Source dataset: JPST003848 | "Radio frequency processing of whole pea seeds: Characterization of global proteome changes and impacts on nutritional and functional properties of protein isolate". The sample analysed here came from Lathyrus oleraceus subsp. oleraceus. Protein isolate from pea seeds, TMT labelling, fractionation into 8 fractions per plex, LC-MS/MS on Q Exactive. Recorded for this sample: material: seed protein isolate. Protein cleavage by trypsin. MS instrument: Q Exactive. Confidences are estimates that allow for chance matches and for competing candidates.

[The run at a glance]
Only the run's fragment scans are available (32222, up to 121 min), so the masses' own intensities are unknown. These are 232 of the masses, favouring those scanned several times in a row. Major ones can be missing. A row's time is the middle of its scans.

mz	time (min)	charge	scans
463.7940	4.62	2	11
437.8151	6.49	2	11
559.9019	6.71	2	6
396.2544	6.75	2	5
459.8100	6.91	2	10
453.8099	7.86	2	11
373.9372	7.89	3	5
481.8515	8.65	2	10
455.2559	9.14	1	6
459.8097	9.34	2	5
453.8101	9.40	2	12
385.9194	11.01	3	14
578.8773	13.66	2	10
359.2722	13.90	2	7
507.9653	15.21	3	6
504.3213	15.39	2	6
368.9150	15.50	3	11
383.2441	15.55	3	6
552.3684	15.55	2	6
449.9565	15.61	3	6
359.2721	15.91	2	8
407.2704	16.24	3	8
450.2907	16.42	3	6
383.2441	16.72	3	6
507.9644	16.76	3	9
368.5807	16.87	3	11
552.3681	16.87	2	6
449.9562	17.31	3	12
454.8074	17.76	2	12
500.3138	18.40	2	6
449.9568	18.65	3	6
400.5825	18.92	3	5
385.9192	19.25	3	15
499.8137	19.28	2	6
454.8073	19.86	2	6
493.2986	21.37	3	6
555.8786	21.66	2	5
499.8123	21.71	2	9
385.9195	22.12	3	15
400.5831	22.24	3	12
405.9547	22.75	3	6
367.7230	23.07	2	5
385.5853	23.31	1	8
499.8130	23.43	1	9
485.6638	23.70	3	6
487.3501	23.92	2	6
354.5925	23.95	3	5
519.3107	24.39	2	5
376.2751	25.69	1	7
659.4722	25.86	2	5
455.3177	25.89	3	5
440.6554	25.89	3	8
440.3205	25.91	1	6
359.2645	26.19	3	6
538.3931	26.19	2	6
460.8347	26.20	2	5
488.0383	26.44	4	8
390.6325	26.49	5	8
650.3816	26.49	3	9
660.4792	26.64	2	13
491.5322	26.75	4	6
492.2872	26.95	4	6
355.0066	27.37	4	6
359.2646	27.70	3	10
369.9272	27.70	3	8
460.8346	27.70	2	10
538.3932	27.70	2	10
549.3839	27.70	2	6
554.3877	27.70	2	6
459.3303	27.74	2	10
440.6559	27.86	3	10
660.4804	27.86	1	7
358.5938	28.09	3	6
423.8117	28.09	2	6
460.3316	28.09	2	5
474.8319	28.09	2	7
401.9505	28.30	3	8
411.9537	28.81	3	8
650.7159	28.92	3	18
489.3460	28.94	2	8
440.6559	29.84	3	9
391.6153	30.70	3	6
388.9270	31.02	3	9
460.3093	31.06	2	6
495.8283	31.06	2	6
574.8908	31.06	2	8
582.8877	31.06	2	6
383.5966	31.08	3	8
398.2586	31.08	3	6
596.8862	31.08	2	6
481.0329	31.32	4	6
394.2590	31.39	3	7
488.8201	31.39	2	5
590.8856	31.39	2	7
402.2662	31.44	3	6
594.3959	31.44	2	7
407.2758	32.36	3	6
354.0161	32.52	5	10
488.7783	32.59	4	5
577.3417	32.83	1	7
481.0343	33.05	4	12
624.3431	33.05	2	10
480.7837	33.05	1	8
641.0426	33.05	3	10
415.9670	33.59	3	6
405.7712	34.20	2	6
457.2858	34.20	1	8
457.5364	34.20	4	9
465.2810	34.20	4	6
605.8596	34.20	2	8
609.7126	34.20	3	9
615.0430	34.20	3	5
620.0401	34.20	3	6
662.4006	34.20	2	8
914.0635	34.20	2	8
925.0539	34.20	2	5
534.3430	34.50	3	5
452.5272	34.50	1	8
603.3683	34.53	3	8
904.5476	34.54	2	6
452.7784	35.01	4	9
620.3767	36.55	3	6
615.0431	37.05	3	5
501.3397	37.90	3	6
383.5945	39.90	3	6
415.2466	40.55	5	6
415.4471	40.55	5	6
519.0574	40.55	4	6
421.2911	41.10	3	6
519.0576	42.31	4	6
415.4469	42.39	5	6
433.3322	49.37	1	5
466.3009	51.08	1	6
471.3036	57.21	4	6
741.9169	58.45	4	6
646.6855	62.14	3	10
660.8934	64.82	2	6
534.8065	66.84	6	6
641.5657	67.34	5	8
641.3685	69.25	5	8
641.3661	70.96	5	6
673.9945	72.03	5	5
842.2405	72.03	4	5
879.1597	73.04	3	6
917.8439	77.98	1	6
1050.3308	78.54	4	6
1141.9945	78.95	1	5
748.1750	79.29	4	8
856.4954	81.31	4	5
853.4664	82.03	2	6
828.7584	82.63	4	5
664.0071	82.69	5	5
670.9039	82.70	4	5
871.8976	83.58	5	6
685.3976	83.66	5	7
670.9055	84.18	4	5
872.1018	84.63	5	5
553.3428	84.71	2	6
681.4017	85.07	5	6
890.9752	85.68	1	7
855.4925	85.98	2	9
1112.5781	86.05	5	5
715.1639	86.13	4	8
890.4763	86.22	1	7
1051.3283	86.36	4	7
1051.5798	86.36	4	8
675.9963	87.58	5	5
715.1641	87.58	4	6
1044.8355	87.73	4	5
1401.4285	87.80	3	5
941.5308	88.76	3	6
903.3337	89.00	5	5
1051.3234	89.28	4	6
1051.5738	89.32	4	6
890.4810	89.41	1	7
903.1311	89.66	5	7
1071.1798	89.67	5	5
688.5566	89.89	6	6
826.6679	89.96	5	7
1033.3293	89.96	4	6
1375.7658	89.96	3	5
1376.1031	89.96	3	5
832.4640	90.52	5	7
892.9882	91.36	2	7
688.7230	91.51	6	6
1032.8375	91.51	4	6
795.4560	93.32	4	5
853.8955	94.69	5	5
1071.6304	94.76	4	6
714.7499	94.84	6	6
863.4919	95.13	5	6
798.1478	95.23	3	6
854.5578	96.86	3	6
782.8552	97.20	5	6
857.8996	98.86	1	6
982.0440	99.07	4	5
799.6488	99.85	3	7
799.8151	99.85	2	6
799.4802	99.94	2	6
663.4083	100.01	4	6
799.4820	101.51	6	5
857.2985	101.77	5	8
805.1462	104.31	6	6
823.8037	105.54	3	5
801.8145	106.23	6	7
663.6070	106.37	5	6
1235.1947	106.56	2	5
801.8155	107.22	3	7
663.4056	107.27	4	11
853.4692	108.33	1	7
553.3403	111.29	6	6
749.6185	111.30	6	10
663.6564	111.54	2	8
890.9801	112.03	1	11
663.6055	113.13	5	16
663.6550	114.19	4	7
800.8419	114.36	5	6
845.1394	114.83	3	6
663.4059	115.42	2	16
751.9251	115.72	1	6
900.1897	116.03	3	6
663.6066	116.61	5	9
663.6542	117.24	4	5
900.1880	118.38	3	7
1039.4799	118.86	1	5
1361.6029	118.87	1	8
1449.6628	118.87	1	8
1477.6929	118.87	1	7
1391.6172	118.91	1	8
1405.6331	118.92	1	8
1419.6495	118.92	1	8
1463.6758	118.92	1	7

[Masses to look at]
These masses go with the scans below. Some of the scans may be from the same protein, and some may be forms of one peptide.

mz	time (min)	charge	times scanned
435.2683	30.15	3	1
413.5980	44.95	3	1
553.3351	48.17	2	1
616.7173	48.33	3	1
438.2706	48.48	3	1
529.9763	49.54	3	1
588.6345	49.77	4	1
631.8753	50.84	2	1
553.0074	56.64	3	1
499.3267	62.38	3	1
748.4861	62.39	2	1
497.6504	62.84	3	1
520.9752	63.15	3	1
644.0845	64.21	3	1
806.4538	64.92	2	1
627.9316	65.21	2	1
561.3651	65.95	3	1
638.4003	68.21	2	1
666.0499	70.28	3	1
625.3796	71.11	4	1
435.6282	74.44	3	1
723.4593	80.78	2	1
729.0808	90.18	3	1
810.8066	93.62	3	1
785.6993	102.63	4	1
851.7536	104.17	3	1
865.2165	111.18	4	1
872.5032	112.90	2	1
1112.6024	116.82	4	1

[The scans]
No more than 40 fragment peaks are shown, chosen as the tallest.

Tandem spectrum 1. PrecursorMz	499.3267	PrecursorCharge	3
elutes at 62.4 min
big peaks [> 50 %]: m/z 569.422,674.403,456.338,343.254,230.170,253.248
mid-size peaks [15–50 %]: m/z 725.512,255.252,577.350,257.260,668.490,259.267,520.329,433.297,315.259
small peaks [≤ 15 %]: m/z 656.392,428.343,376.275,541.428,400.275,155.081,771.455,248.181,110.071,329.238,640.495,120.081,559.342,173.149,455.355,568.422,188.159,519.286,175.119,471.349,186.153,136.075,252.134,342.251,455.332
Interpretation: (tmt)-LILVGPPGSGK(tmt)
How sure: high
Peak labels: 569.422 b3 | 674.403 y5 | 456.338 b2 | 343.254 b1 | 230.170 intact tag | 725.512 b5 | 577.350 y4 | 668.490 b4 | 520.329 y3 | 433.297 y2 | 315.259 a1 | 656.392 y5-H2O | 428.343 a2 | 376.275 y1 | 541.428 a3 | 155.081 int. GP | 771.455 y6 | 640.495 a4 | 559.342 y4-H2O | 252.134 int. GPP

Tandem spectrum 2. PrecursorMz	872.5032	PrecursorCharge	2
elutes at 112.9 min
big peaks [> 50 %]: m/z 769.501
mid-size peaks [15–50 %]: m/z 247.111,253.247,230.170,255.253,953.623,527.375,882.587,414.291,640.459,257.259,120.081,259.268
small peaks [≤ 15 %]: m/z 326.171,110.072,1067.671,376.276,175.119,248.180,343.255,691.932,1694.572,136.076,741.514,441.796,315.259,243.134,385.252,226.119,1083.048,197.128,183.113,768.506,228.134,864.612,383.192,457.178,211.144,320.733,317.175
Interpretation: (tmt)-LAILELANMISVPM
How sure: high
Peak labels: 769.501 b5 | 247.111 y2 | 230.170 intact tag | 953.623 b7 | 527.375 b3 | 882.587 b6 | 414.291 b2 | 640.459 b4 | 1067.671 b8 | 343.255 b1 | 315.259 a1 | 243.134 int. LE | 197.128 int. VP

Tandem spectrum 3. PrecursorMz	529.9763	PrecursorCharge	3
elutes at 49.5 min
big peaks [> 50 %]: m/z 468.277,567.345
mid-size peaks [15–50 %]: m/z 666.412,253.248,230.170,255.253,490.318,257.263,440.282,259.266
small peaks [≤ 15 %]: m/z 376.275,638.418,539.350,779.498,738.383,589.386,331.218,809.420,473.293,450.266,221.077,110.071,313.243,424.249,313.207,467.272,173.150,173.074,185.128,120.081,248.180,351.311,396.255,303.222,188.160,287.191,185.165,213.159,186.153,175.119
Interpretation: [+229.1629]-THVVLAC[+45.9877]VNK[+229.1629]
How sure: fairly high
Peak labels: 468.277 b2 | 567.345 b3 | 666.412 b4 | 230.170 intact tag | 490.318 y2 | 440.282 a2 | 376.275 y1 | 638.418 a4 | 539.350 a3 | 779.498 b5 | 738.383 y4 | 589.386 y3 | 331.218 b1 | 809.420 y5 | 473.293 y2-NH3 | 450.266 b2-H2O | 110.071 H immonium | 185.128 int. LA | 303.222 a1 | 185.165 int. VL-CO | 213.159 int. VL

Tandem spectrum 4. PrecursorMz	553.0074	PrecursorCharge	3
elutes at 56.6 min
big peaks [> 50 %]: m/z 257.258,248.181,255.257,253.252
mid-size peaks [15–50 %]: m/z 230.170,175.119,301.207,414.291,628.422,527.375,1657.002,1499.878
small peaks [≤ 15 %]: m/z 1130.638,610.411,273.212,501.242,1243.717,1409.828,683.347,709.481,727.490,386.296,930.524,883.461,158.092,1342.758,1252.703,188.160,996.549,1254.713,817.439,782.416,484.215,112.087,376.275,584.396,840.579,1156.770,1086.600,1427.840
Interpretation: (tmt)-LALTVLIGSAAVGSR
How sure: low
Peak labels: 230.170 intact tag | 175.119 y1 | 414.291 b2 | 628.422 b4 | 527.375 b3 | 1130.638 y12 | 610.411 b4-H2O | 1243.717 y13 | 709.481 b5-H2O | 727.490 b5 | 386.296 a2 | 930.524 y10 | 158.092 y1-NH3 | 817.439 y9 | 112.087 R-NH3 immonium | 840.579 b6

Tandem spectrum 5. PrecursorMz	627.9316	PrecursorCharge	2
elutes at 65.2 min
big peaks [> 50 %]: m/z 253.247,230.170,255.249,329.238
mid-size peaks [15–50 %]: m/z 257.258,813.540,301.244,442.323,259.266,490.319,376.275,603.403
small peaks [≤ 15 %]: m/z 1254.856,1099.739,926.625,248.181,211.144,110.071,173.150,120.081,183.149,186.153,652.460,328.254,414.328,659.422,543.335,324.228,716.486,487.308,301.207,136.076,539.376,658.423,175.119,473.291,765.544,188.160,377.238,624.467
Interpretation: (tmt)-VLPLLNK(tmt)
How sure: high
Peak labels: 230.170 intact tag | 329.238 b1 | 813.540 y5 | 301.244 a1 | 442.323 b2 | 490.319 y2 | 376.275 y1 | 603.403 y3 | 1254.856 prec | 926.625 y6 | 652.460 b4 | 414.328 a2 | 324.228 int. LPL | 716.486 y4 | 539.376 b3 | 473.291 y2-NH3 | 765.544 b5 | 624.467 a4

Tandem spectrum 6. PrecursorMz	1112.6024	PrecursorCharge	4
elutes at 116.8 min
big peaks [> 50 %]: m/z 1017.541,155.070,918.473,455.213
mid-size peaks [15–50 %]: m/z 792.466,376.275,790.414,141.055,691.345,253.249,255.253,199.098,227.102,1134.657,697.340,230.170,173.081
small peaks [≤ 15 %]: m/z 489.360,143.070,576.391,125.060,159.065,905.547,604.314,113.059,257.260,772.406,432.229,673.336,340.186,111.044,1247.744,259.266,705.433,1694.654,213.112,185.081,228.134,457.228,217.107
Interpretation: (tmt)-SDTASVQVPELDLELASGTMGGLVTTVEGLITQISESLK(tmt)
How sure: fairly high
Peak labels: 1017.541 b8 | 918.473 b7 | 455.213 int. PELD | 792.466 y5 | 376.275 y1 | 790.414 b6 | 691.345 b5 | 227.102 int. PE | 1134.657 y8 | 697.340 int. PELDLE | 230.170 intact tag | 489.360 y2 | 576.391 y3 | 905.547 y6 | 604.314 b4 | 772.406 b6-H2O | 432.229 b2 | 673.336 b5-H2O | 340.186 int. PEL | 1247.744 y9 | 705.433 y4 | 228.134 int. VQ

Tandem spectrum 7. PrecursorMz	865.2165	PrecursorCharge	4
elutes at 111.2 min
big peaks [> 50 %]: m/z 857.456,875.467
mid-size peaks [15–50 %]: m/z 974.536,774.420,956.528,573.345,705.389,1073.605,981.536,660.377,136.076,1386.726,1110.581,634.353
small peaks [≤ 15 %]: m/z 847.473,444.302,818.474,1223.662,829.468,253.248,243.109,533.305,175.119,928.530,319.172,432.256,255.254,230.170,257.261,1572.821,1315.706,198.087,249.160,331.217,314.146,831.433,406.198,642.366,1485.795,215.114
Interpretation: (tmt)-TLESNTVVAGGGAVESALSVYLEYLATTLGSR
How sure: high
Peak labels: 857.456 b6-H2O | 875.467 b6 | 974.536 b7 | 774.420 b5 | 956.528 b7-H2O | 573.345 b3 | 705.389 y7 | 1073.605 b8 | 981.536 y9 | 660.377 b4 | 136.076 Y immonium | 1110.581 y10 | 634.353 y6 | 847.473 a6 | 444.302 b2 | 818.474 y8 | 1223.662 y11 | 243.109 int. AGGG | 533.305 y5 | 175.119 y1 | 319.172 y3 | 432.256 y4 | 230.170 intact tag | 1572.821 y14 | 1315.706 b12 | 331.217 b1 | 406.198 int. YLE | 642.366 b4-H2O

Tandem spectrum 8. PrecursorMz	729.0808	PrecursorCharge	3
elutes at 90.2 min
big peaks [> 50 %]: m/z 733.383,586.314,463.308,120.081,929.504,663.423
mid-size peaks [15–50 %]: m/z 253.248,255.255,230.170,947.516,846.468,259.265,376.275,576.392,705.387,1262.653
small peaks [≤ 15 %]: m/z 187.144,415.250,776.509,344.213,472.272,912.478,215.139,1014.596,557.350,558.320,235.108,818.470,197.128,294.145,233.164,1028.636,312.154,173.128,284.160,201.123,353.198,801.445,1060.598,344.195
Interpretation: (tmt)-NAGNFLTLSDFLSLSK(tmt)
How sure: high
Peak labels: 733.383 b5 | 586.314 b4 | 463.308 y2 | 120.081 F immonium | 929.504 b7-H2O | 663.423 y4 | 230.170 intact tag | 947.516 b7 | 846.468 b6 | 376.275 y1 | 576.392 y3 | 705.387 a5 | 1262.653 b10 | 187.144 int. LT-CO | 415.250 b2 | 776.509 y5 | 344.213 b1 | 472.272 b3 | 215.139 int. LT | 558.320 a4 | 818.470 a6 | 197.128 int. LT-H2O | 173.128 int. LS-CO | 201.123 int. LS | 1060.598 b8

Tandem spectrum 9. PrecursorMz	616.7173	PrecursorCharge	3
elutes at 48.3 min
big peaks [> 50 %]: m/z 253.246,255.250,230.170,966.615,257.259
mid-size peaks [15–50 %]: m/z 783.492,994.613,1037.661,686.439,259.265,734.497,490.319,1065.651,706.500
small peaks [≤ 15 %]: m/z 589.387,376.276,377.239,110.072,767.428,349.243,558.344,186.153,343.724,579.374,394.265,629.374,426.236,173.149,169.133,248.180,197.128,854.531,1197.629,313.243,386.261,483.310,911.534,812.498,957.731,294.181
Interpretation: (tmt)-FK(tmt)PYAPPVNK(tmt)
How sure: high
Peak labels: 230.170 intact tag | 966.615 a4 | 783.492 y5 | 994.613 b4 | 1037.661 a5 | 686.439 y4 | 734.497 b2 | 490.319 y2 | 1065.651 b5 | 706.500 a2 | 589.387 y3 | 376.276 y1 | 377.239 b1 | 349.243 a1 | 343.724 y4++ | 854.531 y6 | 294.181 int. PPV

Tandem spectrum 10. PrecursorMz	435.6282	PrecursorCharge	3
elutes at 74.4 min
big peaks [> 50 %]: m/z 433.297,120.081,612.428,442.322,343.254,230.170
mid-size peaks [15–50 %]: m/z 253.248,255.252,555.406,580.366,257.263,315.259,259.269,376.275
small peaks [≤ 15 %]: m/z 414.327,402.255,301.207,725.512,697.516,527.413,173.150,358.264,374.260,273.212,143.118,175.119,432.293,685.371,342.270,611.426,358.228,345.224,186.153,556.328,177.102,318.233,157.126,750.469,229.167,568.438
Interpretation: (tmt)-IVIGLFGK(tmt)
How sure: high
Peak labels: 433.297 y2 | 120.081 F immonium | 612.428 b4 | 442.322 b2 | 343.254 b1 | 230.170 intact tag | 555.406 b3 | 580.366 y3 | 315.259 a1 | 376.275 y1 | 414.327 a2 | 725.512 b5 | 697.516 a5 | 527.413 a3 | 358.264 y1-H2O | 750.469 y5

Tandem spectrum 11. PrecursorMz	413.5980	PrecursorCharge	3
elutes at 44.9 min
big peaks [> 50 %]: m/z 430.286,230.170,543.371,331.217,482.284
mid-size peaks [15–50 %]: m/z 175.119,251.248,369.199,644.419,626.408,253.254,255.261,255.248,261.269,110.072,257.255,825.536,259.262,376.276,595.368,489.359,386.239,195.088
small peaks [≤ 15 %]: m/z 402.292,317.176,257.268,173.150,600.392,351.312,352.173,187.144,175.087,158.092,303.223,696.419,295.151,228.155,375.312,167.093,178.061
Interpretation: (tmt)-TVITILGHR
How sure: high
Peak labels: 430.286 b2 | 230.170 intact tag | 543.371 b3 | 331.217 b1 | 482.284 y4 | 175.119 y1 | 369.199 y3 | 644.419 b4 | 626.408 b4-H2O | 110.072 H immonium | 595.368 y5 | 195.088 int. GH | 402.292 a2 | 352.173 y3-NH3 | 158.092 y1-NH3 | 303.223 a1 | 696.419 y6 | 295.151 y2-NH3 | 167.093 int. GH-CO

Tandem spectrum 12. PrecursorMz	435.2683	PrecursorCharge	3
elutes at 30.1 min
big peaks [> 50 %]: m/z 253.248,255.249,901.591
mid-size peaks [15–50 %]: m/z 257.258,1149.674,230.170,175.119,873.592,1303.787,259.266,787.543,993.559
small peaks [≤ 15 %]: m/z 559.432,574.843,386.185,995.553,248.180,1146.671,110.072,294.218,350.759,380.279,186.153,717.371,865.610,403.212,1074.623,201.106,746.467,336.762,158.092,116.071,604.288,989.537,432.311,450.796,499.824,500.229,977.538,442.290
Interpretation: (tmt)-K(tmt)LSNPMR
How sure: high
Peak labels: 901.591 b4 | 230.170 intact tag | 175.119 y1 | 873.592 a4 | 1303.787 prec | 787.543 b3 | 559.432 a1 | 386.185 y3-NH3 | 294.218 b1++ | 350.759 b2++ | 717.371 y6 | 403.212 y3 | 158.092 y1-NH3 | 604.288 y5 | 499.824 b5++ | 500.229 y4-NH3 | 442.290 b4-H2O++

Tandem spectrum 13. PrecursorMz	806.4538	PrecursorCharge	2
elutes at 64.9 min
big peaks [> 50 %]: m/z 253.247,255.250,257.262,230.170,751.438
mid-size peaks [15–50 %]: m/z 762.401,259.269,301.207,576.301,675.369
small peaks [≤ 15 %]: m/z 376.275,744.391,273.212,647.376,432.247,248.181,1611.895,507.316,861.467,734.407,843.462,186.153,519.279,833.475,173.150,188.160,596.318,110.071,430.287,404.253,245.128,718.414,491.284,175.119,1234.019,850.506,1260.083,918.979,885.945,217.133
Interpretation: (tmt)-AMSGVSVPFMK(tmt)
How sure: high
Peak labels: 230.170 intact tag | 751.438 y4 | 762.401 b6 | 301.207 b1 | 576.301 b4 | 675.369 b5 | 376.275 y1 | 744.391 b6-H2O | 273.212 a1 | 647.376 a5 | 432.247 b2 | 1611.895 prec | 507.316 y2 | 861.467 b7 | 734.407 y4-NH3 | 843.462 b7-H2O | 519.279 b3 | 833.475 y5-NH3 | 404.253 a2 | 491.284 a3 | 850.506 y5

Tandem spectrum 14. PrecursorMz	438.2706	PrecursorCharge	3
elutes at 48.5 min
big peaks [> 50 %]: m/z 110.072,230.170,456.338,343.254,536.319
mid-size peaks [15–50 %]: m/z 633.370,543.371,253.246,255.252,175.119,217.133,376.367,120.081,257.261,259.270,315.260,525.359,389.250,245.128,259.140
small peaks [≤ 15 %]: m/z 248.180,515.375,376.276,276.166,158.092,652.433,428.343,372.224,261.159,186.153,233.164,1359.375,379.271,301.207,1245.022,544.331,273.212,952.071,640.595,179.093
Interpretation: (tmt)-LLSHPFLTR
How sure: high
Peak labels: 110.072 H immonium | 230.170 intact tag | 456.338 b2 | 343.254 b1 | 536.319 y4 | 633.370 y5 | 543.371 b3 | 175.119 y1 | 217.133 int. PF-CO | 120.081 F immonium | 315.260 a1 | 525.359 b3-H2O | 389.250 y3 | 245.128 int. PF | 259.140 y2-NH3 | 515.375 a3 | 276.166 y2 | 158.092 y1-NH3 | 428.343 a2 | 372.224 y3-NH3 | 261.159 int. FL | 233.164 int. FL-CO

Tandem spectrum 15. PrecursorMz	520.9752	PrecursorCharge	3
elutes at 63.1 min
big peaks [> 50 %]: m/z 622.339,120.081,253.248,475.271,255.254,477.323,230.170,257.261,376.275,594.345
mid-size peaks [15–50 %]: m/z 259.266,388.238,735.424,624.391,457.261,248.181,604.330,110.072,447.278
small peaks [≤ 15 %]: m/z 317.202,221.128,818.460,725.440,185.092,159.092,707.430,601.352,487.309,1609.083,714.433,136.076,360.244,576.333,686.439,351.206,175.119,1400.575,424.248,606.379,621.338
Interpretation: (tmt)-SASFLTTFTK(tmt)
How sure: high
Peak labels: 622.339 b4 | 120.081 F immonium | 475.271 b3 | 477.323 y2 | 230.170 intact tag | 376.275 y1 | 594.345 a4 | 388.238 b2 | 735.424 b5 | 624.391 y3 | 457.261 b3-H2O | 604.330 b4-H2O | 447.278 a3 | 317.202 b1 | 818.460 b6-H2O | 725.440 y4 | 707.430 y4-H2O | 360.244 a2 | 606.379 y3-H2O

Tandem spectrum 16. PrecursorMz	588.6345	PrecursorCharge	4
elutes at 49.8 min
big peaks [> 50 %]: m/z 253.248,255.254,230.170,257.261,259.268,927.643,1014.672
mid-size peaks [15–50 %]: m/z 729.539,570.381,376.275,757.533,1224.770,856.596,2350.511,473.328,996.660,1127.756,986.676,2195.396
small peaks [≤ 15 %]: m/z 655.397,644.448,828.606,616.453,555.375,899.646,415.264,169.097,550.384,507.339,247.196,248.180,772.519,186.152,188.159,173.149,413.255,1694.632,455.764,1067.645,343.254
Interpretation: (tmt)-K(tmt)GIVASLPAEK(tmt)PPK(tmt)
How sure: high
Peak labels: 230.170 intact tag | 927.643 b5 | 1014.672 b6 | 729.539 a3 | 570.381 y3 | 376.275 y1 | 757.533 b3 | 1224.770 y7 | 856.596 b4 | 473.328 y2 | 996.660 b6-H2O | 1127.756 b7 | 986.676 a6 | 655.397 int. PAEK(tmt) | 644.448 b2 | 828.606 a4 | 616.453 a2 | 555.375 b7-H2O++ | 899.646 a5 | 169.097 int. PA

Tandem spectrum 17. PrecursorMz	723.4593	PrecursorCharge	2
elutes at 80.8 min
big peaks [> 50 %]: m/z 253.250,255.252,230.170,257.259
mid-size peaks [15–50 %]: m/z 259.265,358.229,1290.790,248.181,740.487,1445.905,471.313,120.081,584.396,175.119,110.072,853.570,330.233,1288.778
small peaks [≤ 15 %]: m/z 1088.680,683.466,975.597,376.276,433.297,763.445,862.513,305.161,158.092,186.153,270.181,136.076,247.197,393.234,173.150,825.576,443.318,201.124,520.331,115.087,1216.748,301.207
Interpretation: (tmt)-QLLVGLVTAFR
How sure: high
Peak labels: 230.170 intact tag | 358.229 b1 | 740.487 b5 | 1445.905 prec | 471.313 b2 | 120.081 F immonium | 584.396 b3 | 175.119 y1 | 853.570 b6 | 330.233 a1 | 1088.680 y10 | 683.466 b4 | 975.597 y9 | 763.445 y7 | 862.513 y8 | 305.161 y2-NH3 | 158.092 y1-NH3 | 270.181 int. LVG | 825.576 a6 | 443.318 a2

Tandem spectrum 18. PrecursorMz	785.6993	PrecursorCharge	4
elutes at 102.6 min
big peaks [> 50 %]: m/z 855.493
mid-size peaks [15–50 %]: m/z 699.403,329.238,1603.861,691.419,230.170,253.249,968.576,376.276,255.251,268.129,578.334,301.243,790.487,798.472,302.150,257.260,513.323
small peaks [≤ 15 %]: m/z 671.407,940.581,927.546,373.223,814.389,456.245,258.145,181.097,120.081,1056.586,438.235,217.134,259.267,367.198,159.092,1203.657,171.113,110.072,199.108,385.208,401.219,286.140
Interpretation: (tmt)-VPSWVGIPTSVAIPFGVFEHVLSDK(tmt)
How sure: high
Peak labels: 855.493 b6 | 699.403 b4 | 329.238 b1 | 1603.861 y12 | 691.419 y4 | 230.170 intact tag | 968.576 b7 | 376.276 y1 | 268.129 int. PTS-H2O | 578.334 y3 | 301.243 a1 | 790.487 y5 | 798.472 b5 | 302.150 int. PFG | 513.323 b3 | 671.407 a4 | 940.581 a7 | 927.546 y6 | 456.245 int. PTSVA | 258.145 int. SVA | 181.097 int. PT-H2O | 120.081 F immonium | 1056.586 y7 | 159.092 W immonium | 1203.657 y8 | 171.113 int. GI | 110.072 H immonium | 199.108 int. PT | 385.208 int. PTSV | 401.219 int. PFGV | 286.140 int. PTS

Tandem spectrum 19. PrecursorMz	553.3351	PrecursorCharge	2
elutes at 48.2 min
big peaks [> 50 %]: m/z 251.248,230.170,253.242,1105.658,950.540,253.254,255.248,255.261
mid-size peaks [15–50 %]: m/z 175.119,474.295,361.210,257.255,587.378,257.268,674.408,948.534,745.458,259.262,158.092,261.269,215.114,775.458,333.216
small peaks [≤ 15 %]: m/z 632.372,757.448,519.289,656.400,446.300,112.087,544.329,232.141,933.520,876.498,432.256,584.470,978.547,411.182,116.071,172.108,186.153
Interpretation: (tmt)-MILSTVGR
How sure: high
Peak labels: 230.170 intact tag | 1105.658 prec | 175.119 y1 | 474.295 b2 | 361.210 b1 | 587.378 b3 | 674.408 b4 | 745.458 y7 | 158.092 y1-NH3 | 215.114 y2-NH3 | 775.458 b5 | 333.216 a1 | 632.372 y6 | 757.448 b5-H2O | 519.289 y5 | 656.400 b4-H2O | 446.300 a2 | 112.087 R-NH3 immonium | 544.329 prec-H2O++ | 232.141 y2 | 432.256 y4

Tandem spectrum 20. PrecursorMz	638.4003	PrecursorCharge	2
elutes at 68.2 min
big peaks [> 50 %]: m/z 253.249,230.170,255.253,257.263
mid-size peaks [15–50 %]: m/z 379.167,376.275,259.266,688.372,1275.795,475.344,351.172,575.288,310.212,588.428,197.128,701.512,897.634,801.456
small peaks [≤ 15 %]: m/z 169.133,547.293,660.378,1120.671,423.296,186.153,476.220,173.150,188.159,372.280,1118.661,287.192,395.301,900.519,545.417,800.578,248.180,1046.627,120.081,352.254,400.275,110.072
Interpretation: [+229.1629]-C[+45.9877]PVLIVK[+229.1629]
How sure: fairly high
Peak labels: 230.170 intact tag | 379.167 b1 | 376.275 y1 | 688.372 b4 | 1275.795 prec | 475.344 y2 | 351.172 a1 | 575.288 b3 | 310.212 int. PVL | 588.428 y3 | 701.512 y4 | 897.634 y6 | 801.456 b5 | 547.293 a3 | 660.378 a4 | 423.296 int. PVLI | 476.220 b2 | 900.519 b6 | 800.578 y5

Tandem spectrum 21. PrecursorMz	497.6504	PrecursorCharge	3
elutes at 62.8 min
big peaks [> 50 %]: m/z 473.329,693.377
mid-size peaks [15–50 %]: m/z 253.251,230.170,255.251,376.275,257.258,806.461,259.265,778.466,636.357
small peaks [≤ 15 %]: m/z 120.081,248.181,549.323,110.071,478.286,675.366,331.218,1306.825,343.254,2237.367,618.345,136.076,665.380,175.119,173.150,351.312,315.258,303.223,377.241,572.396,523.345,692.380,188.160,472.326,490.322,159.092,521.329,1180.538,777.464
Interpretation: (tmt)-TFASGILVPK(tmt)
How sure: high
Peak labels: 473.329 y2 | 693.377 b5 | 230.170 intact tag | 376.275 y1 | 806.461 b6 | 778.466 a6 | 636.357 b4 | 120.081 F immonium | 549.323 b3 | 478.286 b2 | 675.366 b5-H2O | 331.218 b1 | 618.345 b4-H2O | 665.380 a5 | 303.223 a1 | 572.396 y3 | 521.329 a3

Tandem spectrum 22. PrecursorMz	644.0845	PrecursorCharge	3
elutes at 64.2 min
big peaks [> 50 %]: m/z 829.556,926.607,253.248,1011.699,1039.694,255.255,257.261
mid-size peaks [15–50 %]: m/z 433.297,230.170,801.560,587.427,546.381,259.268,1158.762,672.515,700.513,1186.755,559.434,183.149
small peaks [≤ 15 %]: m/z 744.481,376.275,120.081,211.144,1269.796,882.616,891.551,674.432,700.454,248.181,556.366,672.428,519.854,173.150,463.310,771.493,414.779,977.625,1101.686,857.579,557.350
Interpretation: (tmt)-K(tmt)LEPLFTPLGK(tmt)
How sure: high
Peak labels: 829.556 b3 | 926.607 b4 | 1011.699 a5 | 1039.694 b5 | 433.297 y2 | 230.170 intact tag | 801.560 a3 | 587.427 b1 | 546.381 y3 | 1158.762 a6 | 672.515 a2 | 700.513 b2 | 1186.755 b6 | 559.434 a1 | 183.149 int. PL-CO | 744.481 y5 | 376.275 y1 | 120.081 F immonium | 211.144 int. PL | 1269.796 b7-H2O | 891.551 y6 | 1101.686 y8

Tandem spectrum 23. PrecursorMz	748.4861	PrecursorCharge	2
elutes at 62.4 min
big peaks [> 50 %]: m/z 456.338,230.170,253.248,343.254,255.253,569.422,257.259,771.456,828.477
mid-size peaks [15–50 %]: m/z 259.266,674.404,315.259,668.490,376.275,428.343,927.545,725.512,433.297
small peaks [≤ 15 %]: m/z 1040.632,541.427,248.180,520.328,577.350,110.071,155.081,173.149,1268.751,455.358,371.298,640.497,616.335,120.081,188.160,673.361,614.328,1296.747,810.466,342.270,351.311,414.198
The same neutral mass as scan 1, at another charge and at about the same time. The peaks in common include scan 1's b4, b5, y1, y2, y3, y4, y5 and y6.
Interpretation: (tmt)-LILVGPPGSGK(tmt)
How sure: high
Peak labels: 456.338 b2 | 230.170 intact tag | 343.254 b1 | 569.422 b3 | 771.456 y6 | 828.477 y7 | 674.404 y5 | 315.259 a1 | 668.490 b4 | 376.275 y1 | 428.343 a2 | 927.545 y8 | 725.512 b5 | 433.297 y2 | 1040.632 y9 | 541.427 a3 | 520.328 y3 | 577.350 y4 | 155.081 int. GP | 640.497 a4 | 810.466 y7-H2O

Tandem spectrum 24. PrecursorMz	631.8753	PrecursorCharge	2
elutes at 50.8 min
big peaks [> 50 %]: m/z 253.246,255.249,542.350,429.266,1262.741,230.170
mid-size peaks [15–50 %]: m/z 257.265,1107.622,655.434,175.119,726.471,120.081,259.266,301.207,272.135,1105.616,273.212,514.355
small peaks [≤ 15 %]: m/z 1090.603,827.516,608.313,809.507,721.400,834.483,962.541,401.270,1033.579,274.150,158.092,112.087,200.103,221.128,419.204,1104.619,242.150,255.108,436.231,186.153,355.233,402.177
Interpretation: (tmt)-AQLIATFNR
How sure: high
Peak labels: 542.350 b3 | 429.266 b2 | 1262.741 prec | 230.170 intact tag | 655.434 b4 | 175.119 y1 | 726.471 b5 | 120.081 F immonium | 301.207 b1 | 272.135 y2-NH3 | 273.212 a1 | 514.355 a3 | 827.516 b6 | 608.313 y5 | 809.507 b6-H2O | 721.400 y6 | 834.483 y7 | 962.541 y8 | 401.270 a2 | 158.092 y1-NH3 | 112.087 R-NH3 immonium | 419.204 y3-NH3 | 242.150 int. QL | 436.231 y3 | 355.233 int. QLI

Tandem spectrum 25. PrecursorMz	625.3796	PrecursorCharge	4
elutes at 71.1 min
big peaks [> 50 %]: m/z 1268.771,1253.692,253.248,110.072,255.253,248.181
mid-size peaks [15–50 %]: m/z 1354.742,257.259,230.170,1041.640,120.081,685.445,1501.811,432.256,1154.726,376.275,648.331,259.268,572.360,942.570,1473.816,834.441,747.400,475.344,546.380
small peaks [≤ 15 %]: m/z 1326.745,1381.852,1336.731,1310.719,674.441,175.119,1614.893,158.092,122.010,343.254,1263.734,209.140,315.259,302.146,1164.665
Interpretation: (tmt)-RQPALFVINIASGEVQAVK(tmt)
How sure: high
Peak labels: 1268.771 b9 | 230.170 intact tag | 1041.640 b7 | 120.081 F immonium | 1154.726 b8 | 376.275 y1 | 942.570 b6 | 475.344 y2 | 546.380 y3 | 1381.852 b10 | 674.441 y4

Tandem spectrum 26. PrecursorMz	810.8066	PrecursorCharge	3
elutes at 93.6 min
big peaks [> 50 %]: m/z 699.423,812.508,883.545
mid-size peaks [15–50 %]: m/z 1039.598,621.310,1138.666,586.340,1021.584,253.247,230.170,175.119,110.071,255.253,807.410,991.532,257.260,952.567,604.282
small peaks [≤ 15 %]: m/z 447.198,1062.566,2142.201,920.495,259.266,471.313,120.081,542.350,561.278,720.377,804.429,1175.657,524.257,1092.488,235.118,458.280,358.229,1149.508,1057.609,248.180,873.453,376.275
Interpretation: (tmt)-DLQLIASSVVLAALSVPPHDR
How sure: high
Peak labels: 699.423 b4 | 812.508 b5 | 883.545 b6 | 1039.598 b8-H2O | 621.310 y5 | 1138.666 b9-H2O | 586.340 b3 | 230.170 intact tag | 175.119 y1 | 110.071 H immonium | 807.410 y7 | 991.532 y9 | 952.567 b7-H2O | 604.282 y5-NH3 | 447.198 int. PPHD | 1062.566 y10 | 920.495 y8 | 720.377 y6 | 1175.657 y11 | 524.257 y4 | 235.118 int. PH | 458.280 b2 | 1057.609 b8

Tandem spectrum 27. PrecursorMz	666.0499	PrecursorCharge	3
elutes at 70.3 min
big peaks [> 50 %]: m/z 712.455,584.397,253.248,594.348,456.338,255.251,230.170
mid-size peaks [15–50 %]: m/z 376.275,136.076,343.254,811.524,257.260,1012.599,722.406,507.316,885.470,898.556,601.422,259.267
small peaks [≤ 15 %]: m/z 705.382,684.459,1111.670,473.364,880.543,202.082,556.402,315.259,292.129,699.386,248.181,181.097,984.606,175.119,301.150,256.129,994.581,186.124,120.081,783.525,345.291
Interpretation: (tmt)-LLQQVSNVYQSMK(tmt)
How sure: high
Peak labels: 712.455 b4 | 584.397 b3 | 594.348 y3 | 456.338 b2 | 230.170 intact tag | 376.275 y1 | 136.076 Y immonium | 343.254 b1 | 811.524 b5 | 1012.599 b7 | 722.406 y4 | 507.316 y2 | 885.470 y5 | 898.556 b6 | 705.382 y4-NH3 | 684.459 a4 | 1111.670 b8 | 880.543 b6-H2O | 202.082 int. SN | 556.402 a3 | 315.259 a1 | 292.129 int. YQ | 984.606 a7 | 301.150 int. VSN | 994.581 b7-H2O | 783.525 a5

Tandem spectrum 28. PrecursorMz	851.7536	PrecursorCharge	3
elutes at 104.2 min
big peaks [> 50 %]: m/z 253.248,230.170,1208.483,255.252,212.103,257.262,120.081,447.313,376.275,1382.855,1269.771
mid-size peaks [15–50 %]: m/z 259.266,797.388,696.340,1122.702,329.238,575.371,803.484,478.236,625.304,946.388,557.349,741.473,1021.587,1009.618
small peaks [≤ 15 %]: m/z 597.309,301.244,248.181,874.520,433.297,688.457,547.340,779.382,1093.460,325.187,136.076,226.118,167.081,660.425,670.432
Interpretation: [+229.1629]-VC[+45.9877]FATC[+45.9877]FDPNIFADLQAK[+229.1629]
How sure: fairly high
Peak labels: 230.170 intact tag | 1208.483 b8 | 212.103 int. PN | 120.081 F immonium | 447.313 y2 | 376.275 y1 | 797.388 b5 | 696.340 b4 | 329.238 b1 | 575.371 y3 | 803.484 y5 | 478.236 b2 | 625.304 b3 | 946.388 b6 | 1021.587 y7 | 597.309 a3 | 301.244 a1 | 874.520 y6 | 688.457 y4 | 779.382 b5-H2O | 1093.460 b7 | 325.187 int. PNI

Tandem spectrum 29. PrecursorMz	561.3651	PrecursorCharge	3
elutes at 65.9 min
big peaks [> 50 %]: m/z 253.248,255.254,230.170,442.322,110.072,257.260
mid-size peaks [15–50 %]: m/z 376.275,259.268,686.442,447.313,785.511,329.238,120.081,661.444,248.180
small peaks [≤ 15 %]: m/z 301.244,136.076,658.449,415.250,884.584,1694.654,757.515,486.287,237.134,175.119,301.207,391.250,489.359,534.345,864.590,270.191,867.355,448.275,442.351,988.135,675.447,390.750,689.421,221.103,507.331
Interpretation: (tmt)-VLPFVVHTIAK(tmt)
How sure: high
Peak labels: 230.170 intact tag | 442.322 b2 | 110.072 H immonium | 376.275 y1 | 686.442 b4 | 447.313 y2 | 785.511 b5 | 329.238 b1 | 120.081 F immonium | 661.444 y4 | 301.244 a1 | 658.449 a4 | 884.584 b6 | 757.515 a5 | 237.134 int. VH | 390.750 y5-H2O++

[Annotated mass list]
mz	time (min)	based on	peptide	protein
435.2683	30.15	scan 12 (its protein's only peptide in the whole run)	(tmt)-K(tmt)LSNPMR	60S ribosomal protein L11 (A0A9D5AKX8) (rests on one peptide)
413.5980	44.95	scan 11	(tmt)-TVITILGHR	Annexin (A0A9D4XMD3)
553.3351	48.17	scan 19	(tmt)-MILSTVGR	Alpha-glucan water dikinase 1 (A0A9D4XFA3)
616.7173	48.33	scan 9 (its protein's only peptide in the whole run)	(tmt)-FK(tmt)PYAPPVNK(tmt)	Rubredoxin-like domain-containing protein (A0A9D4WN23) (rests on one peptide)
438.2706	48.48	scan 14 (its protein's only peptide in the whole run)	(tmt)-LLSHPFLTR	mitogen-activated protein kinase kinase (A0A9D5A1P2) (rests on one peptide)
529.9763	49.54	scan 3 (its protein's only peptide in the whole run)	[+229.1629]-THVVLAC[+45.9877]VNK[+229.1629]	Proteasome subunit alpha type-6 (A0A9D4W288) (rests on one peptide)
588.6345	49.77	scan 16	(tmt)-K(tmt)GIVASLPAEK(tmt)PPK(tmt)	adenylate kinase (A0A9D5AS10)
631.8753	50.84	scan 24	(tmt)-AQLIATFNR	Annexin (A0A9D4XMD3)
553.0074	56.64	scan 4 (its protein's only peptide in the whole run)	(tmt)-LALTVLIGSAAVGSR (uncertain)	23 kDa subunit of oxygen evolving system of photosystem II (A0A9D4Y7B5), if the peptide is right (rests on one peptide)
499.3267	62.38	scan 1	(tmt)-LILVGPPGSGK(tmt)	adenylate kinase (A0A9D5AS10)
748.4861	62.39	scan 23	(tmt)-LILVGPPGSGK(tmt)	adenylate kinase (A0A9D5AS10)
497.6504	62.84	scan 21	(tmt)-TFASGILVPK(tmt)	glycerophosphodiester phosphodiesterase (A0A9D5B2C6)
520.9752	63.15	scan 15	(tmt)-SASFLTTFTK(tmt)	glycerophosphodiester phosphodiesterase (A0A9D5B2C6)
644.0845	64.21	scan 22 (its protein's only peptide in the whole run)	(tmt)-K(tmt)LEPLFTPLGK(tmt)	3-hydroxyisobutyrate dehydrogenase-like 1, mitochondrial (A0A9D4VGU5) (rests on one peptide)
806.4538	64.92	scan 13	(tmt)-AMSGVSVPFMK(tmt)	Caffeic acid 3-O-methyltransferase (A0A9D4YJV1)
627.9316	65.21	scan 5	(tmt)-VLPLLNK(tmt)	Eukaryotic translation initiation factor 3 subunit A (A0A9D4XU20)
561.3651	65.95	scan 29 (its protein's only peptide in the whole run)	(tmt)-VLPFVVHTIAK(tmt)	Cytochrome P450 (A0A9D4VYR9) (rests on one peptide)
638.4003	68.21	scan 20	[+229.1629]-C[+45.9877]PVLIVK[+229.1629]	UspA domain-containing protein (A0A9D4WD51)
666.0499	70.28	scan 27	(tmt)-LLQQVSNVYQSMK(tmt)	Eukaryotic translation initiation factor 3 subunit A (A0A9D4XU20)
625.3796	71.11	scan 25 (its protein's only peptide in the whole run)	(tmt)-RQPALFVINIASGEVQAVK(tmt)	acylaminoacyl-peptidase (A0A9D5A9E3) (rests on one peptide)
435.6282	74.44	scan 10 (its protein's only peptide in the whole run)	(tmt)-IVIGLFGK(tmt)	Peptidyl-prolyl cis-trans isomerase (A0A9D4WVJ0) (rests on one peptide)
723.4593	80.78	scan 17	(tmt)-QLLVGLVTAFR	Annexin (A0A9D4XMD3)
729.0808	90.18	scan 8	(tmt)-NAGNFLTLSDFLSLSK(tmt)	glycerophosphodiester phosphodiesterase (A0A9D5B2C6)
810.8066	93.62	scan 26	(tmt)-DLQLIASSVVLAALSVPPHDR	Eukaryotic translation initiation factor 3 subunit A (A0A9D4XU20)
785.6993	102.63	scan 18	(tmt)-VPSWVGIPTSVAIPFGVFEHVLSDK(tmt)	Alpha-glucan water dikinase 1 (A0A9D4XFA3)
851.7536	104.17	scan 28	[+229.1629]-VC[+45.9877]FATC[+45.9877]FDPNIFADLQAK[+229.1629]	Alpha-glucan water dikinase 1 (A0A9D4XFA3)
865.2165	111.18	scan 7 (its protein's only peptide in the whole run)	(tmt)-TLESNTVVAGGGAVESALSVYLEYLATTLGSR	T-complex protein 1 subunit alpha (A0A9D4VIY4) (rests on one peptide)
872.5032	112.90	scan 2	(tmt)-LAILELANMISVPM	Caffeic acid 3-O-methyltransferase (A0A9D4YJV1)
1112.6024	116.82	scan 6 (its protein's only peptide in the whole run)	(tmt)-SDTASVQVPELDLELASGTMGGLVTTVEGLITQISESLK(tmt)	Zinc finger ZPR1-type domain-containing protein (A0A9D4W1S6) (rests on one peptide)

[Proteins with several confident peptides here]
- Scans 1, 16 and 23: 2 peptides of adenylate kinase (KIW84_042018, A0A9D5AS10). These scans cover residues 32-42 and 218-231 of its 243 residues.
- Scans 2 and 13: 2 peptides of Caffeic acid 3-O-methyltransferase (KIW84_010055, A0A9D4YJV1). These scans cover residues 13-26 and 167-177 of its 353 residues.
- Scans 5, 26 and 27: 3 peptides of Eukaryotic translation initiation factor 3 subunit A (KIW84_031807, A0A9D4XU20). These scans cover residues 315-335, 414-420 and 454-466 of its 956 residues.
- Scans 8, 15 and 21: 3 peptides of glycerophosphodiester phosphodiesterase (KIW84_020282, A0A9D5B2C6). These scans cover residues 256-265, 471-486 and 591-600 of its 758 residues.
- Scans 11, 17 and 24: 3 peptides of Annexin (KIW84_044884, A0A9D4XMD3). These scans cover residues 32-40, 145-155 and 197-205 of its 313 residues.
- Scans 18, 19 and 28: 3 peptides of Alpha-glucan water dikinase 1 (KIW84_043385, A0A9D4XFA3). These scans cover residues 668-675, 1093-1110 and 1188-1212 of its 1480 residues.